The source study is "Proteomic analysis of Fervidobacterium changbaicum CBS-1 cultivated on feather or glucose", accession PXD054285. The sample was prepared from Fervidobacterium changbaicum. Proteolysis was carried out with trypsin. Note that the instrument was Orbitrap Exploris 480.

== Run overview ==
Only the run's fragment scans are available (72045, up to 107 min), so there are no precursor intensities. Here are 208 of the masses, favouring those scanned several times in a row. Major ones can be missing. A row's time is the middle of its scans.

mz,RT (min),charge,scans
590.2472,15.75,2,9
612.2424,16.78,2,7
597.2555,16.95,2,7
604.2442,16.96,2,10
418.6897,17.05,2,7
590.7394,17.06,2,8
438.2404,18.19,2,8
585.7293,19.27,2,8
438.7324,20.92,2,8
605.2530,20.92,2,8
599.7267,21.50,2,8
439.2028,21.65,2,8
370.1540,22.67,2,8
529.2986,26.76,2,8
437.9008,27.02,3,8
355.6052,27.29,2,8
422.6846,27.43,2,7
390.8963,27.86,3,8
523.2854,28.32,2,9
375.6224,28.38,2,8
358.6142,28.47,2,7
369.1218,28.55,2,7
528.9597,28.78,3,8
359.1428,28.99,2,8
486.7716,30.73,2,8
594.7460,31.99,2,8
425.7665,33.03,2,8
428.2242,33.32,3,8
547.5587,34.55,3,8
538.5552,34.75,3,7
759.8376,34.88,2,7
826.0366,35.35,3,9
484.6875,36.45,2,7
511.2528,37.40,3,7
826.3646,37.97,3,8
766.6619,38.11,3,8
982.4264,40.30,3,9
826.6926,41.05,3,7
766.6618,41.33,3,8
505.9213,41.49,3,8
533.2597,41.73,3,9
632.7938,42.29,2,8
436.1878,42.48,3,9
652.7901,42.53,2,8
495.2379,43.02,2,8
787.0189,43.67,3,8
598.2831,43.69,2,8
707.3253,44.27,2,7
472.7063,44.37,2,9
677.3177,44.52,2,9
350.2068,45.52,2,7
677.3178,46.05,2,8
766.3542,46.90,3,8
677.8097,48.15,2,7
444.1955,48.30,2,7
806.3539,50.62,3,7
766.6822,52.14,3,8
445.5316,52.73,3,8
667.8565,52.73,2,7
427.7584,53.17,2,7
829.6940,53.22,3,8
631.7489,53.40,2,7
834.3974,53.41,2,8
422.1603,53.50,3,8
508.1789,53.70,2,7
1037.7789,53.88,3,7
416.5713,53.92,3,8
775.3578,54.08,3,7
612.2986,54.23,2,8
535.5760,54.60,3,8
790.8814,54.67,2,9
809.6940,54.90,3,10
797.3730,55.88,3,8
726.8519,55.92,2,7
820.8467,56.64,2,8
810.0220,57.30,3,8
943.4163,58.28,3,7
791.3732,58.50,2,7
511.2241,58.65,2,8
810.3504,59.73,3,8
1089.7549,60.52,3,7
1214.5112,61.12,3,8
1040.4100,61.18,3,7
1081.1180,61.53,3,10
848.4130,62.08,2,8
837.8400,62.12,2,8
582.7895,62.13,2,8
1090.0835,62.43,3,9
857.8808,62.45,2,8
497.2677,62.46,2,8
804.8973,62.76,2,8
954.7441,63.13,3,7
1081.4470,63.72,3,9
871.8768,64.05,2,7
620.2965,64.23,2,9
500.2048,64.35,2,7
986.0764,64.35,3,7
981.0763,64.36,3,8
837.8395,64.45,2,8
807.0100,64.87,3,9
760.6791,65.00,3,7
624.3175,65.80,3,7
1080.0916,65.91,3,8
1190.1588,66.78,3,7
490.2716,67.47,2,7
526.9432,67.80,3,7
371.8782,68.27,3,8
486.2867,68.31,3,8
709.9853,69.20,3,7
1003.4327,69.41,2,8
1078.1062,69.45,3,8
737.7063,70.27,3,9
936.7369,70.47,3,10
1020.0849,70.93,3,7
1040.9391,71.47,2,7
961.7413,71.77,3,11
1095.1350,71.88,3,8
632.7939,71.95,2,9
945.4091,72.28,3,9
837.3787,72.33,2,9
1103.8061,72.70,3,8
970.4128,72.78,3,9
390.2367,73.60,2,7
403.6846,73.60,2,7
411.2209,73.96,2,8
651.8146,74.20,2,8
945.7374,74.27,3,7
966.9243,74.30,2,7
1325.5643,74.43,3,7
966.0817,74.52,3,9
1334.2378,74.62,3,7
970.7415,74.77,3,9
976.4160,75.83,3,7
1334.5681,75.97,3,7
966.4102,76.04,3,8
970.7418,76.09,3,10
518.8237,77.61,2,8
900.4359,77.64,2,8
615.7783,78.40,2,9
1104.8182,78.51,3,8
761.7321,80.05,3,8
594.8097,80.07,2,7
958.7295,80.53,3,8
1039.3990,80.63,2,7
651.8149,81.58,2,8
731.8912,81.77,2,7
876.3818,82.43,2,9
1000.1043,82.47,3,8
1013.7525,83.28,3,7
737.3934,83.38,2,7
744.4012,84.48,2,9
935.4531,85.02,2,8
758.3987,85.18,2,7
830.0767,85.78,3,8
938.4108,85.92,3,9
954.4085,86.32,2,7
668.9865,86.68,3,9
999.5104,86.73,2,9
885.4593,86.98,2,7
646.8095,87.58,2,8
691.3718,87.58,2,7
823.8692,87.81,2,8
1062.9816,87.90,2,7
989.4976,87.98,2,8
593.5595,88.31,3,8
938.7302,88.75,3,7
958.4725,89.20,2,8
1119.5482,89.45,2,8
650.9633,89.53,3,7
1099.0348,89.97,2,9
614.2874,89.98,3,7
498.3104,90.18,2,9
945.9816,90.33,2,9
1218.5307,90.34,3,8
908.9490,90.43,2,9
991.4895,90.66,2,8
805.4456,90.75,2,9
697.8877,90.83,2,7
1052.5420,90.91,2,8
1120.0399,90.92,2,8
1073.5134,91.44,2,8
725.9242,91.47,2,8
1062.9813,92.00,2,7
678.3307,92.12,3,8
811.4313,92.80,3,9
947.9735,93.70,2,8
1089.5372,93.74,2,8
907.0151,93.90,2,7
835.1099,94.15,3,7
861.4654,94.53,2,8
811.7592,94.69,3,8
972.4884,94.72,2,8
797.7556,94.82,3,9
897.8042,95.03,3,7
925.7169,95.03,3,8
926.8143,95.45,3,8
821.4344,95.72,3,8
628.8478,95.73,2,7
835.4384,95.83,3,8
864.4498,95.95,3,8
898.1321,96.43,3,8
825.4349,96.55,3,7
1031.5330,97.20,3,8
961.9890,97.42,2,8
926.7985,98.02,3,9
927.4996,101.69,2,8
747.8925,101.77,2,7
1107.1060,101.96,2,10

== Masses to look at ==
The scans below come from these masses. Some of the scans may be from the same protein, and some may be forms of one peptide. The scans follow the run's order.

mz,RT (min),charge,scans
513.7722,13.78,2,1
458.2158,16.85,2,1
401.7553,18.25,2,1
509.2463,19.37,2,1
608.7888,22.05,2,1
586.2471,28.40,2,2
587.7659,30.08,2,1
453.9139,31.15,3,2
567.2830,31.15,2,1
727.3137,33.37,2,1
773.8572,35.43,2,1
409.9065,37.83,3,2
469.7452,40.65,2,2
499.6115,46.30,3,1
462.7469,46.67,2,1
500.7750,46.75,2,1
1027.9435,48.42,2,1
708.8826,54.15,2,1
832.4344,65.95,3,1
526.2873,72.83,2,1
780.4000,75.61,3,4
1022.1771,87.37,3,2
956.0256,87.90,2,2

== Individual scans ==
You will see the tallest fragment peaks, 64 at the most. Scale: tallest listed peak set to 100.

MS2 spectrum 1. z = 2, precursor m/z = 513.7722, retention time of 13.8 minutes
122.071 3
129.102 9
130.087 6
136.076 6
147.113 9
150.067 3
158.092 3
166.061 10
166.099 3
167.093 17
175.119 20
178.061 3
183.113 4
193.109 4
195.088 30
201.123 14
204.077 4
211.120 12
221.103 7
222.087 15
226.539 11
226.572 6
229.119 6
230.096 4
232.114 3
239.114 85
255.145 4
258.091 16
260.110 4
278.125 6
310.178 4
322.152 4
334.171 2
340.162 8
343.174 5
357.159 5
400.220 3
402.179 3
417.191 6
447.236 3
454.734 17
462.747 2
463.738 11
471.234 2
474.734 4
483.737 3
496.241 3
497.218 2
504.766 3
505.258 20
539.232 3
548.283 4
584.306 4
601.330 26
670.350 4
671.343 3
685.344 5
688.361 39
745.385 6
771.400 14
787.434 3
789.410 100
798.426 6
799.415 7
Marked peaks:
m/z 505.258: parent-NH3^2
m/z 201.123: a2
m/z 129.102: y1-H2O
m/z 147.113: y1
m/z 130.087: y1-NH3
m/z 136.076: immonium Y
m/z 229.119: b2
m/z 798.426: y6
m/z 685.344: y5
m/z 343.174: y5^2
m/z 548.283: y4
m/z 310.178: y2
m/z 504.766: parent-H2O^2
m/z 447.236: y3
m/z 334.171: y5-H2O^2
Sequence: EVIHTHYK (prob. 90%)
From: 4Fe-4S dicluster domain-containing protein (CBS1_01710, A0ABX5QQC3)

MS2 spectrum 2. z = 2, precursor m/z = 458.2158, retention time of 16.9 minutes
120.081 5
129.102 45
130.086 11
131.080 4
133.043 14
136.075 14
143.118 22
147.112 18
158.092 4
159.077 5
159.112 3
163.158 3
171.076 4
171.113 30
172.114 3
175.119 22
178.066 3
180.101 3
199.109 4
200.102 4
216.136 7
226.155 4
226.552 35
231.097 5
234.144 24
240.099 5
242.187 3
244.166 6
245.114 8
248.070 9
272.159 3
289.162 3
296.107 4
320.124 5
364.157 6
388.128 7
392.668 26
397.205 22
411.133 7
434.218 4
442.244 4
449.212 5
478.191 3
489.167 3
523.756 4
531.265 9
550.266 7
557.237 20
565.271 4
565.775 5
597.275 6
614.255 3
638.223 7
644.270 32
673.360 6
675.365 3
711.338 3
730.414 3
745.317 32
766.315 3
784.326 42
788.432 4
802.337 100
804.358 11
Marked peaks:
m/z 802.337: y7
m/z 129.102: y1-H2O
m/z 784.326: y7-H2O
m/z 644.270: y5
m/z 745.317: y6
m/z 171.113: b2
m/z 392.668: y7-H2O^2
m/z 234.144: y2
m/z 397.205: y3
m/z 143.118: a2
m/z 557.237: y4
m/z 147.112: y1
m/z 133.043: immonium C(cam)
m/z 136.075: immonium Y
m/z 130.086: y1-NH3
m/z 248.070: int. SC(cam)
m/z 216.136: y2-H2O
m/z 411.133: int. SC(cam)Y
m/z 364.157: y6-H2O^2
m/z 244.166: a3
m/z 159.077: int. GT
m/z 449.212: parent-H2O^2
m/z 131.080: int. GT-CO
m/z 172.114: b2 isotope
m/z 272.159: b3
Sequence: LGTSC(cam)YSK (prob. 99%)
From: 4Fe-4S dicluster domain-containing protein (CBS1_01710, A0ABX5QQC3)

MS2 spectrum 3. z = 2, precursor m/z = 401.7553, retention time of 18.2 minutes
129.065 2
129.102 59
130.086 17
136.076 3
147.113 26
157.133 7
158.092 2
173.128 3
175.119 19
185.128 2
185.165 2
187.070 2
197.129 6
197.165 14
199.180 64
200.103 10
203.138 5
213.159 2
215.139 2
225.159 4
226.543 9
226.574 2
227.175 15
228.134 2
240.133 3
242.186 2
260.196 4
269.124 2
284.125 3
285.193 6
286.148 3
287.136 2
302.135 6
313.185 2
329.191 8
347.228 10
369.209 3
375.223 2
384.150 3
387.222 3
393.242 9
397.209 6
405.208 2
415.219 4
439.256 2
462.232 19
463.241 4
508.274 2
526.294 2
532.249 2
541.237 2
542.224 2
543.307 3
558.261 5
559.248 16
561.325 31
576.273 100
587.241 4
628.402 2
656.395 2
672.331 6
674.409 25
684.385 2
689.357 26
Marked peaks:
m/z 129.102: y1-H2O
m/z 561.325: y5
m/z 147.113: y1
m/z 674.409: y6
m/z 130.086: y1-NH3
m/z 347.228: y3
m/z 393.242: parent-NH3^2
m/z 329.191: y6-NH3^2
m/z 302.135: int. VDS
m/z 260.196: y2
m/z 415.219: int. IVDS
m/z 225.159: b2-NH3
m/z 543.307: b5
m/z 284.125: int. VDS-H2O
m/z 439.256: b4-NH3
m/z 628.402: a6
m/z 242.186: b2
m/z 656.395: b6
Sequence: KIVDSIK (prob. 95%)
From: 4Fe-4S dicluster domain-containing protein (CBS1_01710, A0ABX5QQC3)

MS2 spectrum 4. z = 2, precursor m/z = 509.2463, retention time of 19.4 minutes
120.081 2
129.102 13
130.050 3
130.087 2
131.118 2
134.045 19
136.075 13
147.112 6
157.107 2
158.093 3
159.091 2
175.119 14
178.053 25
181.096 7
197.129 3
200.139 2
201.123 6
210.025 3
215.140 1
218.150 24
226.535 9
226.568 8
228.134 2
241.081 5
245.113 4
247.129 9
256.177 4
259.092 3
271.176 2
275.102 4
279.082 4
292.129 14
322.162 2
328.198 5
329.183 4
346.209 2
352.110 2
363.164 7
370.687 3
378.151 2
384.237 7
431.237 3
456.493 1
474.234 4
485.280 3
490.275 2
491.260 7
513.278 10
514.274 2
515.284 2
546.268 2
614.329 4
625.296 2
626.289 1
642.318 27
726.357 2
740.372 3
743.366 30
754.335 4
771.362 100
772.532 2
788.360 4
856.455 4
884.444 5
Marked peaks:
m/z 771.362: b6
m/z 743.366: a6
m/z 642.318: b5
m/z 134.045: y1
m/z 513.278: b4
m/z 247.129: y2
m/z 384.237: b3
m/z 884.444: b7
m/z 856.455: a7
m/z 256.177: b2
m/z 614.329: a5
m/z 754.335: b6-NH3
m/z 485.280: a4
m/z 625.296: b5-NH3
Sequence: RVQEEEID (prob. 99%)
From: 4Fe-4S dicluster domain-containing protein (CBS1_01710, A0ABX5QQC3)

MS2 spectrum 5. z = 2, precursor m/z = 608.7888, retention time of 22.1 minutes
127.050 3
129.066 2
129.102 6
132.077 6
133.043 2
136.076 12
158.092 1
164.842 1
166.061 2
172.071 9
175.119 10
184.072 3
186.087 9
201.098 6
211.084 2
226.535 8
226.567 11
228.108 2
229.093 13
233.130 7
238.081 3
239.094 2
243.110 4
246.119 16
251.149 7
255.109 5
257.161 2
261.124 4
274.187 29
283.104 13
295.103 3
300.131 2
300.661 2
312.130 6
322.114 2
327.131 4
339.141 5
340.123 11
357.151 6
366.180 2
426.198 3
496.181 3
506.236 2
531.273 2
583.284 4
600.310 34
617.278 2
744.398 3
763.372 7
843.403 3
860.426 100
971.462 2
Marked peaks:
m/z 860.426: y7
m/z 600.310: y5
m/z 274.187: y2
m/z 229.093: b4
m/z 136.076: immonium Y
m/z 340.123: b5-NH3
m/z 175.119: y1
m/z 186.087: int. GQ
m/z 172.071: b3
m/z 763.372: y6
m/z 233.130: int. PY-CO
m/z 357.151: b5
m/z 201.098: a4
m/z 339.141: b5-H2O
m/z 327.131: int. PND
m/z 243.110: int. GGQ
m/z 261.124: int. PY
m/z 583.284: y5-NH3
m/z 843.403: y7-NH3
m/z 426.198: int. PNDV
m/z 971.462: y8-NH3
m/z 211.084: b4-H2O
m/z 257.161: y2-NH3
m/z 300.131: int. GGGQ
m/z 158.092: y1-NH3
Sequence: GGGGQPYPNDVR (prob. 99%)
From: 4Fe-4S dicluster domain-containing protein (CBS1_01710, A0ABX5QQC3)

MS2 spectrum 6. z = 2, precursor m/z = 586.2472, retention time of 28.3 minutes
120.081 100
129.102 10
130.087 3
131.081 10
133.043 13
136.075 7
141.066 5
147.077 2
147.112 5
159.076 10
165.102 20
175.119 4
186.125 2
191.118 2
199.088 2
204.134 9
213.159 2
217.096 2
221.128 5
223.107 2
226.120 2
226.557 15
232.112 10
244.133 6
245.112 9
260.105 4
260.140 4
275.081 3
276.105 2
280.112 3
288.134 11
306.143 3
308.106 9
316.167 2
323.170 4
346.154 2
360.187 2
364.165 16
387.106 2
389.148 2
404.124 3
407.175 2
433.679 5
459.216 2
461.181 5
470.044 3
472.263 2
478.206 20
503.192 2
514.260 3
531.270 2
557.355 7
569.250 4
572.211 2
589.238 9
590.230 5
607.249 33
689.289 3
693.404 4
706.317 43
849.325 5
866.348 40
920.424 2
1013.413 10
Marked peaks:
m/z 120.081: immonium F
m/z 706.317: y6
m/z 866.348: y7
m/z 607.249: y5
m/z 478.206: y4
m/z 364.165: y3
m/z 133.043: immonium C(cam)
m/z 288.134: b3-H2O
m/z 232.112: int. C(cam)V-CO
m/z 1013.413: y8
m/z 129.102: y1-H2O
m/z 131.081: a2
m/z 159.076: b2
m/z 589.238: y5-H2O
m/z 308.106: int. FC(cam)
m/z 204.134: y2
m/z 433.679: y7^2
m/z 147.112: y1
m/z 461.181: y4-NH3
m/z 849.325: y7-NH3
m/z 141.066: b2-H2O
m/z 260.105: int. C(cam)V
m/z 280.112: int. FC(cam)-CO
m/z 689.289: y6-NH3
m/z 275.081: int. NC(cam)
m/z 130.087: y1-NH3
m/z 306.143: b3
m/z 404.124: int. ENC(cam)
m/z 407.175: int. FC(cam)V
m/z 503.192: int. C(cam)VEN
m/z 346.154: y3-H2O
m/z 186.125: y2-H2O
m/z 389.148: int. C(cam)VE
Sequence: GTFC(cam)VENC(cam)GK (prob. 99%)
From: 4Fe-4S dicluster domain-containing protein (CBS1_01710, A0ABX5QQC3)

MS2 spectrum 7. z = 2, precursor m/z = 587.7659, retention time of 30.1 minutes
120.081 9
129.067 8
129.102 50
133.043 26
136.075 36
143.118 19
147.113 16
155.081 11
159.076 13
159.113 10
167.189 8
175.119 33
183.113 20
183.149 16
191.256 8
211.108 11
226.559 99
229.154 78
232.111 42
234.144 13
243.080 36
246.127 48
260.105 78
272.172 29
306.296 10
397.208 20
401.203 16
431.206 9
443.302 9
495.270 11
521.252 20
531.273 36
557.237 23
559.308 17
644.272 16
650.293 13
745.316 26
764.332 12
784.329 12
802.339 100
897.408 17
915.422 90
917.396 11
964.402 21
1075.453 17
Compared with scan 2, the neutral mass is about 259.10 Da heavier. Shared peaks include scan 2's y1, y2, y3, y4, y5, y6 and y7.
Marked peaks:
m/z 802.339: y7
m/z 915.422: y8
m/z 260.105: b2
m/z 129.102: y1-H2O
m/z 232.111: a2
m/z 136.075: immonium Y
m/z 133.043: immonium C(cam)
m/z 745.316: y6
m/z 557.237: y4
m/z 397.208: y3
m/z 1075.453: y9
m/z 897.408: y8-H2O
m/z 644.272: y5
m/z 147.113: y1
m/z 159.076: int. GT
m/z 234.144: y2
m/z 784.329: y7-H2O
Sequence: VC(cam)LGTSC(cam)YSK (prob. 99%)
From: 4Fe-4S dicluster domain-containing protein (CBS1_01710, A0ABX5QQC3)

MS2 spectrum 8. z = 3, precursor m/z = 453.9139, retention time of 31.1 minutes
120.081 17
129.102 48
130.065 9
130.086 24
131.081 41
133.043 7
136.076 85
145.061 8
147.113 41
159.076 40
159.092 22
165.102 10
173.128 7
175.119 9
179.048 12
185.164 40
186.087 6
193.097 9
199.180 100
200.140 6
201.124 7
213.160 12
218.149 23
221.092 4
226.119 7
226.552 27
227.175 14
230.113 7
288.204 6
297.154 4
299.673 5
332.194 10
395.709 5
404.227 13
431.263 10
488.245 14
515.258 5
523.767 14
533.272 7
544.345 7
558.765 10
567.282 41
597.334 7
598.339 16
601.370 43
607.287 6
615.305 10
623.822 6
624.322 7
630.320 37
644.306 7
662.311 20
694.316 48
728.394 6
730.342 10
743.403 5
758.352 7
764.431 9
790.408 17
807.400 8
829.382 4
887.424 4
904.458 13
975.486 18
Marked peaks:
m/z 199.180: a2
m/z 129.102: y1-H2O
m/z 567.282: y10^2
m/z 147.113: y1
m/z 130.086: y1-NH3
m/z 218.149: y2
m/z 159.092: immonium W
m/z 662.311: y5
m/z 975.486: y8
m/z 790.408: y6
m/z 227.175: b2
m/z 488.245: y8^2
m/z 523.767: y9^2
m/z 404.227: y3
m/z 904.458: y7
m/z 615.305: y11-NH3^2
m/z 558.765: y10-NH3^2
m/z 533.272: y4
m/z 230.113: int. SAA
m/z 624.322: y11^2 isotope
m/z 644.306: y5-H2O
m/z 201.124: y2-NH3
m/z 623.822: y11^2
m/z 200.140: y2-H2O
m/z 395.709: y6^2
m/z 515.258: y4-H2O
m/z 887.424: y7-NH3
Sequence: LISAANKEEWAK (prob. 99%)
From: 4Fe-4S dicluster domain-containing protein (CBS1_01710, A0ABX5QQC3)

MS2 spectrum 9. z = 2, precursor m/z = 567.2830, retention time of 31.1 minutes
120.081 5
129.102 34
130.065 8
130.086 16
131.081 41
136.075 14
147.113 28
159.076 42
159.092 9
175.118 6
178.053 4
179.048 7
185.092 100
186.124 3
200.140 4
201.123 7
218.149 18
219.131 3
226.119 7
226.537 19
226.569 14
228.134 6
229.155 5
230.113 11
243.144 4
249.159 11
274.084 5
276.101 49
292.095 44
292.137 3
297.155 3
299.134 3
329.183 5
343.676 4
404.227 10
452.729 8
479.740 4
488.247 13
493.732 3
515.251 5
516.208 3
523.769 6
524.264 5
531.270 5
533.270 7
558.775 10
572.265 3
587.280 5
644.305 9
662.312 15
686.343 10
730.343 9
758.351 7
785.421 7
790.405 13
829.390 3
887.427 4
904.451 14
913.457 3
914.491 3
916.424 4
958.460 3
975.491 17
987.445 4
Against scan 8, the neutral mass is about 226.17 Da lighter. Recurring here: that scan's y3, y4, y5, y6, y7, y8, y8^2 and y9^2.
Marked peaks:
m/z 159.076: b2
m/z 131.081: a2
m/z 129.102: y1-H2O
m/z 147.113: y1
m/z 218.149: y2
m/z 975.491: y8
m/z 130.086: y1-NH3
m/z 662.312: y5
m/z 904.451: y7
m/z 790.405: y6
m/z 488.247: y8^2
m/z 230.113: b3
m/z 558.775: parent-NH3^2
m/z 404.227: y3
m/z 730.343: b7
m/z 159.092: immonium W
m/z 644.305: y5-H2O
m/z 452.729: y7^2
m/z 533.270: y4
m/z 201.123: y2-NH3
m/z 523.769: y9^2
m/z 515.251: y9-NH3^2
m/z 887.427: y7-NH3
m/z 987.445: b9
m/z 200.140: y2-H2O
m/z 243.144: int. NK
m/z 479.740: y8-NH3^2
m/z 958.460: y8-NH3
m/z 516.208: int. EEWA
Sequence: SAANKEEWAK (prob. 99%)
From: 4Fe-4S dicluster domain-containing protein (CBS1_01710, A0ABX5QQC3)

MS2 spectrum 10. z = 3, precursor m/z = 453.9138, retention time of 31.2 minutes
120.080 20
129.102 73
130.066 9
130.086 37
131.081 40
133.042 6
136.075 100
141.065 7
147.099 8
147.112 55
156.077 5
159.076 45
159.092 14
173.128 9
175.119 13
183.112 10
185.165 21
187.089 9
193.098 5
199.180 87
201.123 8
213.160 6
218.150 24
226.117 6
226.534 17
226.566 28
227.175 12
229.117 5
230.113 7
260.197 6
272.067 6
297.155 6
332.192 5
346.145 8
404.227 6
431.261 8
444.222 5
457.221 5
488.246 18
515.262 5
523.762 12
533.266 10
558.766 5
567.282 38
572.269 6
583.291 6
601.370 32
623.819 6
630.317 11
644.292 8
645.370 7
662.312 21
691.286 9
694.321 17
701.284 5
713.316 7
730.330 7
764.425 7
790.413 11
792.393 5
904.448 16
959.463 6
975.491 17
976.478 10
The same precursor as scan 8 and at about the same time. The peaks in common include that scan's y5, y6, y7, y8, y8^2, y9^2, y10^2 and y11^2.
Marked peaks:
m/z 199.180: a2
m/z 129.102: y1-H2O
m/z 147.112: y1
m/z 567.282: y10^2
m/z 130.086: y1-NH3
m/z 218.150: y2
m/z 662.312: y5
m/z 488.246: y8^2
m/z 975.491: y8
m/z 904.448: y7
m/z 159.092: immonium W
m/z 523.762: y9^2
m/z 227.175: b2
m/z 790.413: y6
m/z 533.266: y4
m/z 201.123: y2-NH3
m/z 644.292: y5-H2O
m/z 230.113: int. SAA
m/z 404.227: y3
m/z 623.819: y11^2
m/z 515.262: y4-H2O
m/z 558.766: y10-NH3^2
m/z 444.222: y7-NH3^2
Sequence: LISAANKEEWAK (prob. 99%)
From: 4Fe-4S dicluster domain-containing protein (CBS1_01710, A0ABX5QQC3)

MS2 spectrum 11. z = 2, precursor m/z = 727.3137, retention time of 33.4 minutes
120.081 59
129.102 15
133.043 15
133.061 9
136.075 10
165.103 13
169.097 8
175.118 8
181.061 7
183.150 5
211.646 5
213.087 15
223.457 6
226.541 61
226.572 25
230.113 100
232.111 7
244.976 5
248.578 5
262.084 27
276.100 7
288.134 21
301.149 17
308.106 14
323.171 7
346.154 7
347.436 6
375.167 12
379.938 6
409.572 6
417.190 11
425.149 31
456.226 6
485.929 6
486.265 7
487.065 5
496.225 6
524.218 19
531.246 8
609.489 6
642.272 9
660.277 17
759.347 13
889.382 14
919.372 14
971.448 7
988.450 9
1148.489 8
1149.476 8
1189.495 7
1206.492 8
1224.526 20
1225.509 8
Compared with scan 6, this peptide measures about 282.13 Da heavier. Shifted by that mass: scan 6's y2 to 486.265 (y5 here), y5 to 889.382 (y8 here), y6 to 988.450 (y9 here), y7 to 1148.489 (y10 here).
Marked peaks:
m/z 230.113: y2
m/z 120.081: immonium F
m/z 288.134: b3-H2O
m/z 1224.526: b11
m/z 301.149: y3
m/z 133.043: immonium C(cam)
m/z 213.087: y2-NH3
m/z 889.382: y8
m/z 417.190: int. C(cam)GKA
m/z 988.450: y9
m/z 133.061: y1
m/z 1148.489: y10
m/z 1206.492: b11-H2O
m/z 346.154: int. C(cam)GK
m/z 486.265: y5
Sequence: GTFC(cam)VENC(cam)GKAPN (prob. 99%)
From: 4Fe-4S dicluster domain-containing protein (CBS1_01710, A0ABX5QQC3)

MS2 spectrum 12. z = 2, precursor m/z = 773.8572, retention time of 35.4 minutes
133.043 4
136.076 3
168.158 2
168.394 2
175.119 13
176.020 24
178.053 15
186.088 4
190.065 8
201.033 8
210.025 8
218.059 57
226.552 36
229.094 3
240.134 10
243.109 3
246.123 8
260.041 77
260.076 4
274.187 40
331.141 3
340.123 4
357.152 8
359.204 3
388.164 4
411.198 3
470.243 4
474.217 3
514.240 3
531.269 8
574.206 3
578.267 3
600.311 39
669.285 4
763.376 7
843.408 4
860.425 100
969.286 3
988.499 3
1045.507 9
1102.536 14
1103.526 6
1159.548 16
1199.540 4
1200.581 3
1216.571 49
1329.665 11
Against scan 5, the neutral mass is about 330.14 Da heavier. The peaks in common include scan 5's y1, y2, y5, y6 and y7.
Marked peaks:
m/z 860.425: y7
m/z 218.059: b2
m/z 1216.571: y12
m/z 274.187: y2
m/z 600.311: y5
m/z 1159.548: y11
m/z 1102.536: y10
m/z 175.119: y1
m/z 1329.665: y13
m/z 1045.507: y9
m/z 190.065: a2
m/z 763.376: y6
m/z 1199.540: y12-NH3
m/z 843.408: y7-NH3
m/z 133.043: immonium C(cam)
m/z 186.088: int. GQ
m/z 669.285: b8-H2O
m/z 388.164: b4
m/z 136.076: immonium Y
m/z 331.141: b3
m/z 243.109: int. GGQ
m/z 229.094: int. GGGG
Sequence: GC(cam)IGGGGQPYPNDVR (prob. 99%)
From: 4Fe-4S dicluster domain-containing protein (CBS1_01710, A0ABX5QQC3)

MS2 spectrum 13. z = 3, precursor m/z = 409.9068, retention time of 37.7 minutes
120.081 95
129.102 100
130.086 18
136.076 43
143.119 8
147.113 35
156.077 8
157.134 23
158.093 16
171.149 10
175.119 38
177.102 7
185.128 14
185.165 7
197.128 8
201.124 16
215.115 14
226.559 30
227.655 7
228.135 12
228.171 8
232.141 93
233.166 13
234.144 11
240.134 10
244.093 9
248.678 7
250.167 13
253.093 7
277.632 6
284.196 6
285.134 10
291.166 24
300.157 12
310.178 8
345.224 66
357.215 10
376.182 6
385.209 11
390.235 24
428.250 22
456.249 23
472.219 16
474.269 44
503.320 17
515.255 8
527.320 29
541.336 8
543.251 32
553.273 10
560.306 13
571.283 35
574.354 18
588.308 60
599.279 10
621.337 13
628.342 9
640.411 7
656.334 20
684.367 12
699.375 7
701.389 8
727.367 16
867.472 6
Marked peaks:
m/z 232.141: y2
m/z 345.224: y3
m/z 588.308: y5
m/z 474.269: y4
m/z 175.119: y1
m/z 571.283: y5-NH3
m/z 527.320: b5
m/z 428.250: int. KEVA
m/z 158.093: y1-NH3
m/z 215.115: y2-NH3
m/z 684.367: y6-NH3
m/z 300.157: int. EVA
m/z 357.215: b3
m/z 701.389: y6
m/z 228.171: b2
m/z 640.411: b6
m/z 284.196: int. VAL
Sequence: VKEVALNELGR (prob. 98%)
From: 4Fe-4S dicluster domain-containing protein (CBS1_01710, A0ABX5QQC3)
Likely interfering peptide: ARDEALALVGSK (3+), giving y1 147.113, y2 234.144, y3 291.166, y4 390.235, b4 472.219, y5 503.320, b5 543.251, y6 574.354, b6 656.334

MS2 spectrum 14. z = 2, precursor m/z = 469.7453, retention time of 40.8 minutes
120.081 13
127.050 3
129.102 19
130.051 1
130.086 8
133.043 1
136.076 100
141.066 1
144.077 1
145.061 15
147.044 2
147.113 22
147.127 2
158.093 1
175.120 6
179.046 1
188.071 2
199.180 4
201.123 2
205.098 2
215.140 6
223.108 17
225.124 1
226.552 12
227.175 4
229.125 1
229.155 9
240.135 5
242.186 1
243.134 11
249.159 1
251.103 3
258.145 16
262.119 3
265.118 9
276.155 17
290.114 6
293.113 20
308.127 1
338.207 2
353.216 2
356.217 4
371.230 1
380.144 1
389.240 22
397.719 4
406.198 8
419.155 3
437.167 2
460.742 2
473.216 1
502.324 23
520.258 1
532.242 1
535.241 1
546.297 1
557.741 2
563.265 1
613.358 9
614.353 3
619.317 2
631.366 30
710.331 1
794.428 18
Marked peaks:
m/z 136.076: immonium Y
m/z 631.366: y5
m/z 502.324: y4
m/z 389.240: y3
m/z 147.113: y1
m/z 293.113: int. YE
m/z 129.102: y1-H2O
m/z 794.428: y6
m/z 223.108: int. SY-CO
m/z 276.155: y2
m/z 258.145: y2-H2O
m/z 145.061: b2
m/z 243.134: int. EI
m/z 613.358: y5-H2O
m/z 265.118: int. YE-CO
m/z 406.198: int. YEI
m/z 130.086: y1-NH3
m/z 215.140: int. EI-CO
m/z 290.114: b3-H2O
m/z 356.217: int. EIL
m/z 199.180: int. IL-CO
m/z 397.719: y6^2
m/z 227.175: int. IL
m/z 127.050: b2-H2O
m/z 419.155: b4-H2O
m/z 251.103: int. SY
m/z 338.207: int. EIL-H2O
m/z 460.742: parent-H2O^2
m/z 437.167: b4
m/z 308.127: b3
m/z 532.242: b5-H2O
m/z 371.230: y3-H2O
m/z 380.144: int. SYE
m/z 225.124: int. EI-H2O
Sequence: GSYEILEK (prob. 99%)
From: 4Fe-4S dicluster domain-containing protein (CBS1_01710, A0ABX5QQC3)

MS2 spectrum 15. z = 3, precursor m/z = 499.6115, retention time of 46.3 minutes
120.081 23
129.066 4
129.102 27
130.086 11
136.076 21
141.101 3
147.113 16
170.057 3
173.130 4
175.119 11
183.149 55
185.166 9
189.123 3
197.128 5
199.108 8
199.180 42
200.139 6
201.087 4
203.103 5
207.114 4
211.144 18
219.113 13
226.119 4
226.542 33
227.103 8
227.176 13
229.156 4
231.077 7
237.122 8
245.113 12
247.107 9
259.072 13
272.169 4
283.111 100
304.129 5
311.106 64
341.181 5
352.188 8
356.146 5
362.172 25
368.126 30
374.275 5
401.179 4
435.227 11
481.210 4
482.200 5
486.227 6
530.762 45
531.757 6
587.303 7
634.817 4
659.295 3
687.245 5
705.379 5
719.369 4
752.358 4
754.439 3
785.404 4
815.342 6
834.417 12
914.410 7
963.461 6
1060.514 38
Marked peaks:
m/z 530.762: y9^2
m/z 199.180: a2
m/z 1060.514: y9
m/z 129.102: y1-H2O
m/z 147.113: y1
m/z 227.176: b2
m/z 834.417: y7
m/z 130.086: y1-NH3
m/z 587.303: y10^2
m/z 963.461: y8
m/z 356.146: int. PEE
m/z 374.275: y3
m/z 705.379: y6
m/z 687.245: int. PEESED
m/z 229.156: y2-NH3
Sequence: ILPLPEESEDKVK (prob. 99%)
From: 4Fe-4S dicluster domain-containing protein (CBS1_01710, A0ABX5QQC3)

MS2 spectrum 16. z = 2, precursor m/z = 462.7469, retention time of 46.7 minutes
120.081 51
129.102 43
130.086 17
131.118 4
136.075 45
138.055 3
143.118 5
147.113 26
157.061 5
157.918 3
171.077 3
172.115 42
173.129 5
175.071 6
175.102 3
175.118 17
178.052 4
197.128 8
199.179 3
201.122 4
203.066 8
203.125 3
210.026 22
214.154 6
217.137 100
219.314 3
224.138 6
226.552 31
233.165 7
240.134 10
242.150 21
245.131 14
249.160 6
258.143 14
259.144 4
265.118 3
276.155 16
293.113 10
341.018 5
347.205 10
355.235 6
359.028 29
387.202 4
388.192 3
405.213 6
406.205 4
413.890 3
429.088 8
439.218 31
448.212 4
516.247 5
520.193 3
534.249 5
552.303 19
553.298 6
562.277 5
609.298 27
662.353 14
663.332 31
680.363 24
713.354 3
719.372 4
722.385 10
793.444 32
Marked peaks:
m/z 217.137: a2
m/z 136.075: immonium Y
m/z 129.102: y1-H2O
m/z 793.444: y6
m/z 663.332: y5-NH3
m/z 439.218: y3
m/z 147.113: y1
m/z 680.363: y5
m/z 242.150: int. LQ
m/z 552.303: y4
m/z 130.086: y1-NH3
m/z 276.155: y2
m/z 258.143: y2-H2O
m/z 245.131: b2
m/z 662.353: y5-H2O
m/z 293.113: int. YE
m/z 355.235: int. LQL
m/z 214.154: int. LQ-CO
m/z 405.213: int. QLY
m/z 265.118: int. YE-CO
Sequence: MLQLYEK (prob. 99%)
From: 4Fe-4S dicluster domain-containing protein (CBS1_01710, A0ABX5QQC3)

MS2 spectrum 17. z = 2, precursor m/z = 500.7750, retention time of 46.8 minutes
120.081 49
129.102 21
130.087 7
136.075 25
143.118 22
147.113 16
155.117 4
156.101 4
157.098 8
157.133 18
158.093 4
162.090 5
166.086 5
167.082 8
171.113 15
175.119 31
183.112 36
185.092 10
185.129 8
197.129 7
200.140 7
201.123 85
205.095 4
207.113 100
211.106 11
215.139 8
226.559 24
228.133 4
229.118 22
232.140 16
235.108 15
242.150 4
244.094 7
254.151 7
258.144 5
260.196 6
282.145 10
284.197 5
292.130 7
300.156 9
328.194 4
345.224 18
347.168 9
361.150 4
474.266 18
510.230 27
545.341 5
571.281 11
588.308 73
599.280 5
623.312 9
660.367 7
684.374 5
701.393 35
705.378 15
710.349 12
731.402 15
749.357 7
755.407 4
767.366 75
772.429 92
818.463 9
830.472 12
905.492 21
Compared with scan 13, the neutral mass is about 227.16 Da lighter. Recurring here: that scan's y1, y2, y3, y4, y5 and y6. Moved by the same mass: scan 13's b5 to 300.156 (b3 here).
Marked peaks:
m/z 772.429: y7
m/z 201.123: a2
m/z 588.308: y5
m/z 701.393: y6
m/z 175.119: y1
m/z 229.118: b2
m/z 345.224: y3
m/z 474.266: y4
m/z 232.140: y2
m/z 211.106: b2-H2O
m/z 571.281: y5-NH3
m/z 282.145: b3-H2O
m/z 300.156: b3
m/z 284.197: int. VAL
m/z 755.407: y7-NH3
m/z 158.093: y1-NH3
m/z 328.194: y3-NH3
Sequence: EVALNELGR (prob. 99%)
From: 4Fe-4S dicluster domain-containing protein (CBS1_01710, A0ABX5QQC3)

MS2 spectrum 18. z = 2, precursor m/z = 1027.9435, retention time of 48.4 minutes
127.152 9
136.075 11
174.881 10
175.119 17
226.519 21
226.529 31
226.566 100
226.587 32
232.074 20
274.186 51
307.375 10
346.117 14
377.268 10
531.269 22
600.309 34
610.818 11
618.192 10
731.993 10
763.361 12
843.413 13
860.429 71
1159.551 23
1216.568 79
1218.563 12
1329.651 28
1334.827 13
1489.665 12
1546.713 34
Against scan 12, the neutral mass is about 508.17 Da heavier. Recurring here: scan 12's y1, y2, y5, y6, y7, y11, y12 and y13.
Marked peaks:
m/z 1216.568: y12
m/z 860.429: y7
m/z 274.186: y2
m/z 1546.713: y15
m/z 600.309: y5
m/z 1329.651: y13
m/z 1159.551: y11
m/z 232.074: b2
m/z 175.119: y1
m/z 346.117: b3
m/z 843.413: y7-NH3
m/z 1489.665: y14
m/z 763.361: y6
m/z 136.075: immonium Y
Sequence: AC(cam)NYGC(cam)IGGGGQPYPNDVR (prob. 99%)
From: 4Fe-4S dicluster domain-containing protein (CBS1_01710, A0ABX5QQC3)

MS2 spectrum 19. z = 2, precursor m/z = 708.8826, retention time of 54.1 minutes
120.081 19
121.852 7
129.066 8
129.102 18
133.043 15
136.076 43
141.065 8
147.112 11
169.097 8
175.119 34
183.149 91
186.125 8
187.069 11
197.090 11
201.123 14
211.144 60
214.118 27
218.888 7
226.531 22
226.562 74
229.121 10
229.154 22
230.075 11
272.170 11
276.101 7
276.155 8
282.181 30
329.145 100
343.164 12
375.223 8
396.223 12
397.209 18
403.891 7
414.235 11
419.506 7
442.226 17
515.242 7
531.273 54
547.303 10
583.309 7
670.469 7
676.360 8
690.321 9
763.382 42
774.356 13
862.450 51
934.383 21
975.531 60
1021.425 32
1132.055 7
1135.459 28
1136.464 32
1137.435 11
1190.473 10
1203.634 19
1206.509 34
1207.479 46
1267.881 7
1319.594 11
Marked peaks:
m/z 329.145: b3
m/z 975.531: y9
m/z 862.450: y8
m/z 763.382: y7
m/z 214.118: b2
m/z 1203.634: y11
m/z 129.102: y1-H2O
m/z 442.226: b4
m/z 414.235: a4
m/z 147.112: y1
m/z 197.090: b2-NH3
m/z 547.303: y5
m/z 375.223: y3
m/z 186.125: a2
m/z 276.155: y2
Sequence: VNDIIVSEATVEK (prob. 99%)
From: 4Fe-4S dicluster domain-containing protein (CBS1_01710, A0ABX5QQC3)

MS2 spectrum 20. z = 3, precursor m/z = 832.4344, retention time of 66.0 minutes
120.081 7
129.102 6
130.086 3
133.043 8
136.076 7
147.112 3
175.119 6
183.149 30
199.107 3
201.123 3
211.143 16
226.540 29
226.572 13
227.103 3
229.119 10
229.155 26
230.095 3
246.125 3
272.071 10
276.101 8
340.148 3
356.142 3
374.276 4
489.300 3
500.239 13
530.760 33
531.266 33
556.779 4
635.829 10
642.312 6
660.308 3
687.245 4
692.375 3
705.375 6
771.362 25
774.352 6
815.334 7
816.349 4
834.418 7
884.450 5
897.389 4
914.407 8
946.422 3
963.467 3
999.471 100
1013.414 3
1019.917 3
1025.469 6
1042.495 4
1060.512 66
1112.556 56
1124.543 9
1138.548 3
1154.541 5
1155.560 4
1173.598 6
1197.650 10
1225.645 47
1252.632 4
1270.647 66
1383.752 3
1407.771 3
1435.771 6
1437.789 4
Compared with scan 15, the neutral mass is about 998.47 Da heavier. Recurring here: that scan's y1, y3, y6, y7, y8, y9 and y9^2. Shifted by that mass: scan 15's b2 to 1225.645 (b10 here).
Marked peaks:
m/z 999.471: b8
m/z 1060.512: y9
m/z 1270.647: y11
m/z 1112.556: b9
m/z 1225.645: b10
m/z 531.266: y9^2 isotope
m/z 530.760: y9^2
m/z 183.149: int. LP-CO
m/z 229.155: y2-NH3
m/z 771.362: b6
m/z 211.143: int. LP
m/z 500.239: b8^2
m/z 229.119: int. ID
m/z 1197.650: a10
m/z 635.829: y11^2
m/z 834.418: y7
m/z 120.081: b2-NH3^2
m/z 1435.771: b12
m/z 129.102: y1-H2O
m/z 1173.598: y10
m/z 642.312: b5
m/z 705.375: y6
m/z 884.450: b7
m/z 1042.495: y9-H2O
m/z 556.779: b9^2
m/z 687.245: int. PEESED
m/z 374.276: y3
m/z 1252.632: y11-H2O
m/z 227.103: int. PE
m/z 489.300: y4
m/z 199.107: int. PE-CO
m/z 201.123: int. ID-CO
m/z 147.112: y1
m/z 356.142: int. PEE
m/z 130.086: y1-NH3
m/z 963.467: y8
m/z 692.375: y12^2
m/z 946.422: y8-NH3
Sequence: RVQEEEIDILPLPEESEDKVK (prob. 99%)
From: 4Fe-4S dicluster domain-containing protein (CBS1_01710, A0ABX5QQC3)

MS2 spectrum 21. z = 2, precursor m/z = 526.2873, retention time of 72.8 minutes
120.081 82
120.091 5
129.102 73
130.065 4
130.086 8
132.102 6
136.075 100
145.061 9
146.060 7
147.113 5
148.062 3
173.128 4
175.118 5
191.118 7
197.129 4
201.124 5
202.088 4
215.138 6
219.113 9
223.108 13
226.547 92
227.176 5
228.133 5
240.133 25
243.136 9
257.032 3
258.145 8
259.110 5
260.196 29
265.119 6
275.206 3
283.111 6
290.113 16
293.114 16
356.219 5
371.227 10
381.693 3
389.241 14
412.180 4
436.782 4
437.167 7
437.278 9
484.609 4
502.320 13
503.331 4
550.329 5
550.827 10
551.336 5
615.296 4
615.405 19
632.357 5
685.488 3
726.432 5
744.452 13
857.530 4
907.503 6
Relative to scan 14, the neutral mass is about 113.08 Da heavier. Shared peaks include that scan's b2 and b4. Shifted by that mass: scan 14's y1 to 260.196 (y2 here), y2 to 389.241 (y3 here), y3 to 502.320 (y4 here), y4 to 615.405 (y5 here), y5 to 744.452 (y6 here).
Marked peaks:
m/z 136.075: immonium Y
m/z 260.196: y2
m/z 615.405: y5
m/z 290.113: b3-H2O
m/z 389.241: y3
m/z 502.320: y4
m/z 744.452: y6
m/z 371.227: y3-H2O
m/z 145.061: b2
m/z 437.167: b4
m/z 907.503: y7
m/z 132.102: y1
m/z 726.432: y6-H2O
m/z 356.219: int. EIL
Sequence: GSYEILEKL (prob. 99%)
From: 4Fe-4S dicluster domain-containing protein (CBS1_01710, A0ABX5QQC3)

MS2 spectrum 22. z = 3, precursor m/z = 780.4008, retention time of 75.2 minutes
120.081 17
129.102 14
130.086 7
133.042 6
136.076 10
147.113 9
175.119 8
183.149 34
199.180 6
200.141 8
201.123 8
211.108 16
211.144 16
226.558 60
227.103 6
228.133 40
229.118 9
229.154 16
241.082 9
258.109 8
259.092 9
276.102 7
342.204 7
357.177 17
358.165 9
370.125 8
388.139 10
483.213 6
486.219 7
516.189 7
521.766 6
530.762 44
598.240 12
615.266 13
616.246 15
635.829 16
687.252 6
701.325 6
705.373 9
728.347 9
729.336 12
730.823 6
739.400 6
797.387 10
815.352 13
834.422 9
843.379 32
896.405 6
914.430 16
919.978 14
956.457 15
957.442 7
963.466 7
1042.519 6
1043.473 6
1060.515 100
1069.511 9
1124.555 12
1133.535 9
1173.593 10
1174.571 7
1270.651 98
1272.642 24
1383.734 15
Compared with scan 20, this peptide measures about 156.10 Da lighter. Recurring here: that scan's y6, y7, y8, y9, y9^2, y10, y11 and y11^2. Moved by the same mass: scan 20's b5 to 486.219 (b4 here), b6 to 615.266 (b5 here), b7 to 728.347 (b6 here), b8 to 843.379 (b7 here), b9 to 956.457 (b8 here).
Marked peaks:
m/z 1060.515: y9
m/z 1270.651: y11
m/z 530.762: y9^2
m/z 228.133: b2
m/z 183.149: int. LP-CO
m/z 843.379: b7
m/z 357.177: b3
m/z 211.144: int. LP
m/z 211.108: b2-NH3
m/z 635.829: y11^2
m/z 229.154: y2-NH3
m/z 956.457: b8
m/z 1383.734: y12
m/z 129.102: y1-H2O
m/z 615.266: b5
m/z 598.240: b5-NH3
m/z 1173.593: y10
m/z 728.347: b6
m/z 259.092: int. EE
m/z 705.373: y6
m/z 241.082: int. EE-H2O
m/z 229.118: int. ID
m/z 147.113: y1
m/z 834.422: y7
m/z 201.123: int. ID-CO
m/z 258.109: int. QE
m/z 200.141: a2
m/z 130.086: y1-NH3
m/z 963.466: y8
m/z 486.219: b4
m/z 342.204: int. IDI
m/z 1042.519: y9-H2O
m/z 227.103: int. PE
m/z 687.252: int. PEESED
Sequence: VQEEEIDILPLPEESEDKVK (prob. 99%)
From: 4Fe-4S dicluster domain-containing protein (CBS1_01710, A0ABX5QQC3)

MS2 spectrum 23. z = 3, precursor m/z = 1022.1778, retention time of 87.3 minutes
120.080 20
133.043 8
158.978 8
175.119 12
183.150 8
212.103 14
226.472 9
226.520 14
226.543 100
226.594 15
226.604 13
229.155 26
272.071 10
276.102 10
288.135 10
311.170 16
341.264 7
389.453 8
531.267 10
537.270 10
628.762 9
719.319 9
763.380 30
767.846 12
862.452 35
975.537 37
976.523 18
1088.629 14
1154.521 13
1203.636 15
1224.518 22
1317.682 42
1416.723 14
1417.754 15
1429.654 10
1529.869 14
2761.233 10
Marked peaks:
m/z 1317.682: y12
m/z 975.537: y9
m/z 862.452: y8
m/z 763.380: y7
m/z 1224.518: b11
m/z 120.080: immonium F
m/z 311.170: int. PNV
m/z 1203.636: y11
m/z 1088.629: y10
m/z 1529.869: y14
m/z 767.846: b14^2
m/z 288.135: b3-H2O
m/z 133.043: immonium C(cam)
Sequence: GTFC(cam)VENC(cam)GKAPNVLVNDIIVSEATVEK picked at isotope +1 (prob. 90%)
From: 4Fe-4S dicluster domain-containing protein (CBS1_01710, A0ABX5QQC3)

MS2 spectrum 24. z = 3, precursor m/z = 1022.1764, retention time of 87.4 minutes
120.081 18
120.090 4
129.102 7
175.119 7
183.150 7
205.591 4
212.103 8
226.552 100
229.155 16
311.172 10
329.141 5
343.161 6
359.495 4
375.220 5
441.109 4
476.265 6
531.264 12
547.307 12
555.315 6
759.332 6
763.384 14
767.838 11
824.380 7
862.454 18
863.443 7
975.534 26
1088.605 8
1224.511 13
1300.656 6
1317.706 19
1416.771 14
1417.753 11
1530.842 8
Marked peaks:
m/z 975.534: y9
m/z 1317.706: y12
m/z 120.081: immonium F
m/z 862.454: y8
m/z 763.384: y7
m/z 1416.771: y13
m/z 1224.511: b11
m/z 547.307: y5
m/z 767.838: b14^2
m/z 311.172: int. PNV
m/z 212.103: int. PN
m/z 1088.605: y10
m/z 129.102: y1-H2O
m/z 824.380: b15^2
m/z 476.265: y4
m/z 343.161: int. VEN
m/z 1300.656: y12-NH3
m/z 759.332: b14-NH3^2
m/z 375.220: y3
Sequence: GTFC(cam)VENC(cam)GKAPNVLVNDIIVSEATVEK picked at isotope +1 (prob. 90%)
From: 4Fe-4S dicluster domain-containing protein (CBS1_01710, A0ABX5QQC3)

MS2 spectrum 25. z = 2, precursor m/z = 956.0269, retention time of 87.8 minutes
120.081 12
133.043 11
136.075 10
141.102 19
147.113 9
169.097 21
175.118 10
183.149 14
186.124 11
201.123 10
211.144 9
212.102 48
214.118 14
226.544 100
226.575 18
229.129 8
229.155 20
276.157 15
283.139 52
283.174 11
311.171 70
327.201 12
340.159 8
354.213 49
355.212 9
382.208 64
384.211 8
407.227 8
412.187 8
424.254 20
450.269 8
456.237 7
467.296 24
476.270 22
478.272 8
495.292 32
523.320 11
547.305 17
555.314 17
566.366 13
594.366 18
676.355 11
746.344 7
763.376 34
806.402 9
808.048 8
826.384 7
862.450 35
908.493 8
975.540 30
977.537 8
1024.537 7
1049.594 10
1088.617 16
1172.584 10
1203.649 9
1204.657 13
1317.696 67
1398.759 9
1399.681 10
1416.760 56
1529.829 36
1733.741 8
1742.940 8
Against scan 19, the neutral mass is about 494.29 Da heavier. Shared peaks include that scan's y1, y2, y5, y7, y8, y9 and y11.
Marked peaks:
m/z 311.171: int. PNV
m/z 1317.696: y12
m/z 382.208: b4
m/z 1416.760: y13
m/z 283.139: b3
m/z 354.213: a4
m/z 212.102: int. PN
m/z 1529.829: y14
m/z 862.450: y8
m/z 763.376: y7
m/z 495.292: b5
m/z 975.540: y9
m/z 467.296: a5
m/z 476.270: y4
m/z 169.097: b2
m/z 424.254: int. PNVL
m/z 141.102: a2
m/z 594.366: b6
m/z 547.305: y5
m/z 1088.617: y10
m/z 276.157: y2
m/z 214.118: int. NV
m/z 566.366: a6
m/z 1204.657: y11 isotope
m/z 327.201: int. NVL
m/z 523.320: int. PNVLV
m/z 676.355: y6
m/z 186.124: int. NV-CO
m/z 1049.594: b10
m/z 201.123: int. TV
m/z 806.402: b8-NH3
m/z 1398.759: y13-H2O
m/z 1203.649: y11
m/z 147.113: y1
m/z 1742.940: y16
m/z 478.272: b5-NH3
m/z 746.344: y7-NH3
Sequence: APNVLVNDIIVSEATVEK (prob. 99%)
From: 4Fe-4S dicluster domain-containing protein (CBS1_01710, A0ABX5QQC3)

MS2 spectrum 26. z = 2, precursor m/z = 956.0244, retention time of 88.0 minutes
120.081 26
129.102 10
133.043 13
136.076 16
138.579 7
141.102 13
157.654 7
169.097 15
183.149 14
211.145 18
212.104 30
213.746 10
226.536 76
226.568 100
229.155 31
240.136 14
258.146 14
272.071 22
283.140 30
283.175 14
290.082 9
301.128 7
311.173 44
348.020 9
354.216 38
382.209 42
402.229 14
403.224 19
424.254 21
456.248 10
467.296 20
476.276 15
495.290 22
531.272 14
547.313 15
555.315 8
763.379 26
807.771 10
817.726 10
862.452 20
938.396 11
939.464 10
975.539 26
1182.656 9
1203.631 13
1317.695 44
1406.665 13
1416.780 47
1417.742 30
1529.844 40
Same precursor as scan 25 and at about the same time. Recurring here: that scan's y5, y7, y8, y9, y11, y12, y13 and y14.
Marked peaks:
m/z 1416.780: y13
m/z 1317.695: y12
m/z 311.173: int. PNV
m/z 382.209: b4
m/z 1529.844: y14
m/z 354.216: a4
m/z 283.140: b3
m/z 975.539: y9
m/z 763.379: y7
m/z 495.290: b5
m/z 424.254: int. PNVL
m/z 467.296: a5
m/z 862.452: y8
m/z 169.097: b2
m/z 547.313: y5
m/z 476.276: y4
m/z 258.146: y2-H2O
m/z 1203.631: y11
m/z 141.102: a2
m/z 129.102: y1-H2O
m/z 456.248: int. NDII
Sequence: APNVLVNDIIVSEATVEK (prob. 99%)
From: 4Fe-4S dicluster domain-containing protein (CBS1_01710, A0ABX5QQC3)

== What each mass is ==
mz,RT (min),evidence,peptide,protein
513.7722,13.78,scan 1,EVIHTHYK,4Fe-4S dicluster domain-containing protein (A0ABX5QQC3)
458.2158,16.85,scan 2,LGTSC(cam)YSK,4Fe-4S dicluster domain-containing protein (A0ABX5QQC3)
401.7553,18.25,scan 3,KIVDSIK,4Fe-4S dicluster domain-containing protein (A0ABX5QQC3)
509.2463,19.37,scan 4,RVQEEEID,4Fe-4S dicluster domain-containing protein (A0ABX5QQC3)
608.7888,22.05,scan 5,GGGGQPYPNDVR,4Fe-4S dicluster domain-containing protein (A0ABX5QQC3)
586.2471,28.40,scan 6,GTFC(cam)VENC(cam)GK,4Fe-4S dicluster domain-containing protein (A0ABX5QQC3)
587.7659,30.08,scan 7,VC(cam)LGTSC(cam)YSK,4Fe-4S dicluster domain-containing protein (A0ABX5QQC3)
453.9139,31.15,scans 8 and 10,LISAANKEEWAK,4Fe-4S dicluster domain-containing protein (A0ABX5QQC3)
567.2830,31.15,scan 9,SAANKEEWAK,4Fe-4S dicluster domain-containing protein (A0ABX5QQC3)
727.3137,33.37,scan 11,GTFC(cam)VENC(cam)GKAPN,4Fe-4S dicluster domain-containing protein (A0ABX5QQC3)
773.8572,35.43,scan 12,GC(cam)IGGGGQPYPNDVR,4Fe-4S dicluster domain-containing protein (A0ABX5QQC3)
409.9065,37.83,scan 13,VKEVALNELGR,4Fe-4S dicluster domain-containing protein (A0ABX5QQC3)
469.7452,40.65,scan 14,GSYEILEK,4Fe-4S dicluster domain-containing protein (A0ABX5QQC3)
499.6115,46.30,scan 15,ILPLPEESEDKVK,4Fe-4S dicluster domain-containing protein (A0ABX5QQC3)
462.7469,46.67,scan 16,MLQLYEK,4Fe-4S dicluster domain-containing protein (A0ABX5QQC3)
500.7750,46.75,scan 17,EVALNELGR,4Fe-4S dicluster domain-containing protein (A0ABX5QQC3)
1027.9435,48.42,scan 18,AC(cam)NYGC(cam)IGGGGQPYPNDVR,4Fe-4S dicluster domain-containing protein (A0ABX5QQC3)
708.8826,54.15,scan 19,VNDIIVSEATVEK,4Fe-4S dicluster domain-containing protein (A0ABX5QQC3)
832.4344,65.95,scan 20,RVQEEEIDILPLPEESEDKVK,4Fe-4S dicluster domain-containing protein (A0ABX5QQC3)
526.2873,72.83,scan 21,GSYEILEKL,4Fe-4S dicluster domain-containing protein (A0ABX5QQC3)
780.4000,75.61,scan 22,VQEEEIDILPLPEESEDKVK,4Fe-4S dicluster domain-containing protein (A0ABX5QQC3)
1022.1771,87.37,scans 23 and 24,GTFC(cam)VENC(cam)GKAPNVLVNDIIVSEATVEK picked at isotope +1,4Fe-4S dicluster domain-containing protein (A0ABX5QQC3)
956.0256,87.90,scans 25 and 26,APNVLVNDIIVSEATVEK,4Fe-4S dicluster domain-containing protein (A0ABX5QQC3)

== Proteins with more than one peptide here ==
- Scans 1, 2, 3, 4, 5, 6, 7, 8, 9, 10, 11, 12, 13, 14, 15, 16, 17, 18, 19, 20, 21, 22, 23, 24, 25 and 26: 23 peptides of 4Fe-4S dicluster domain-containing protein (CBS1_01710, A0ABX5QQC3). These scans cover residues 467-473, 486-504, 531-537, 549-556, 560-580, 583-612 and 618-656 of its 668 residues.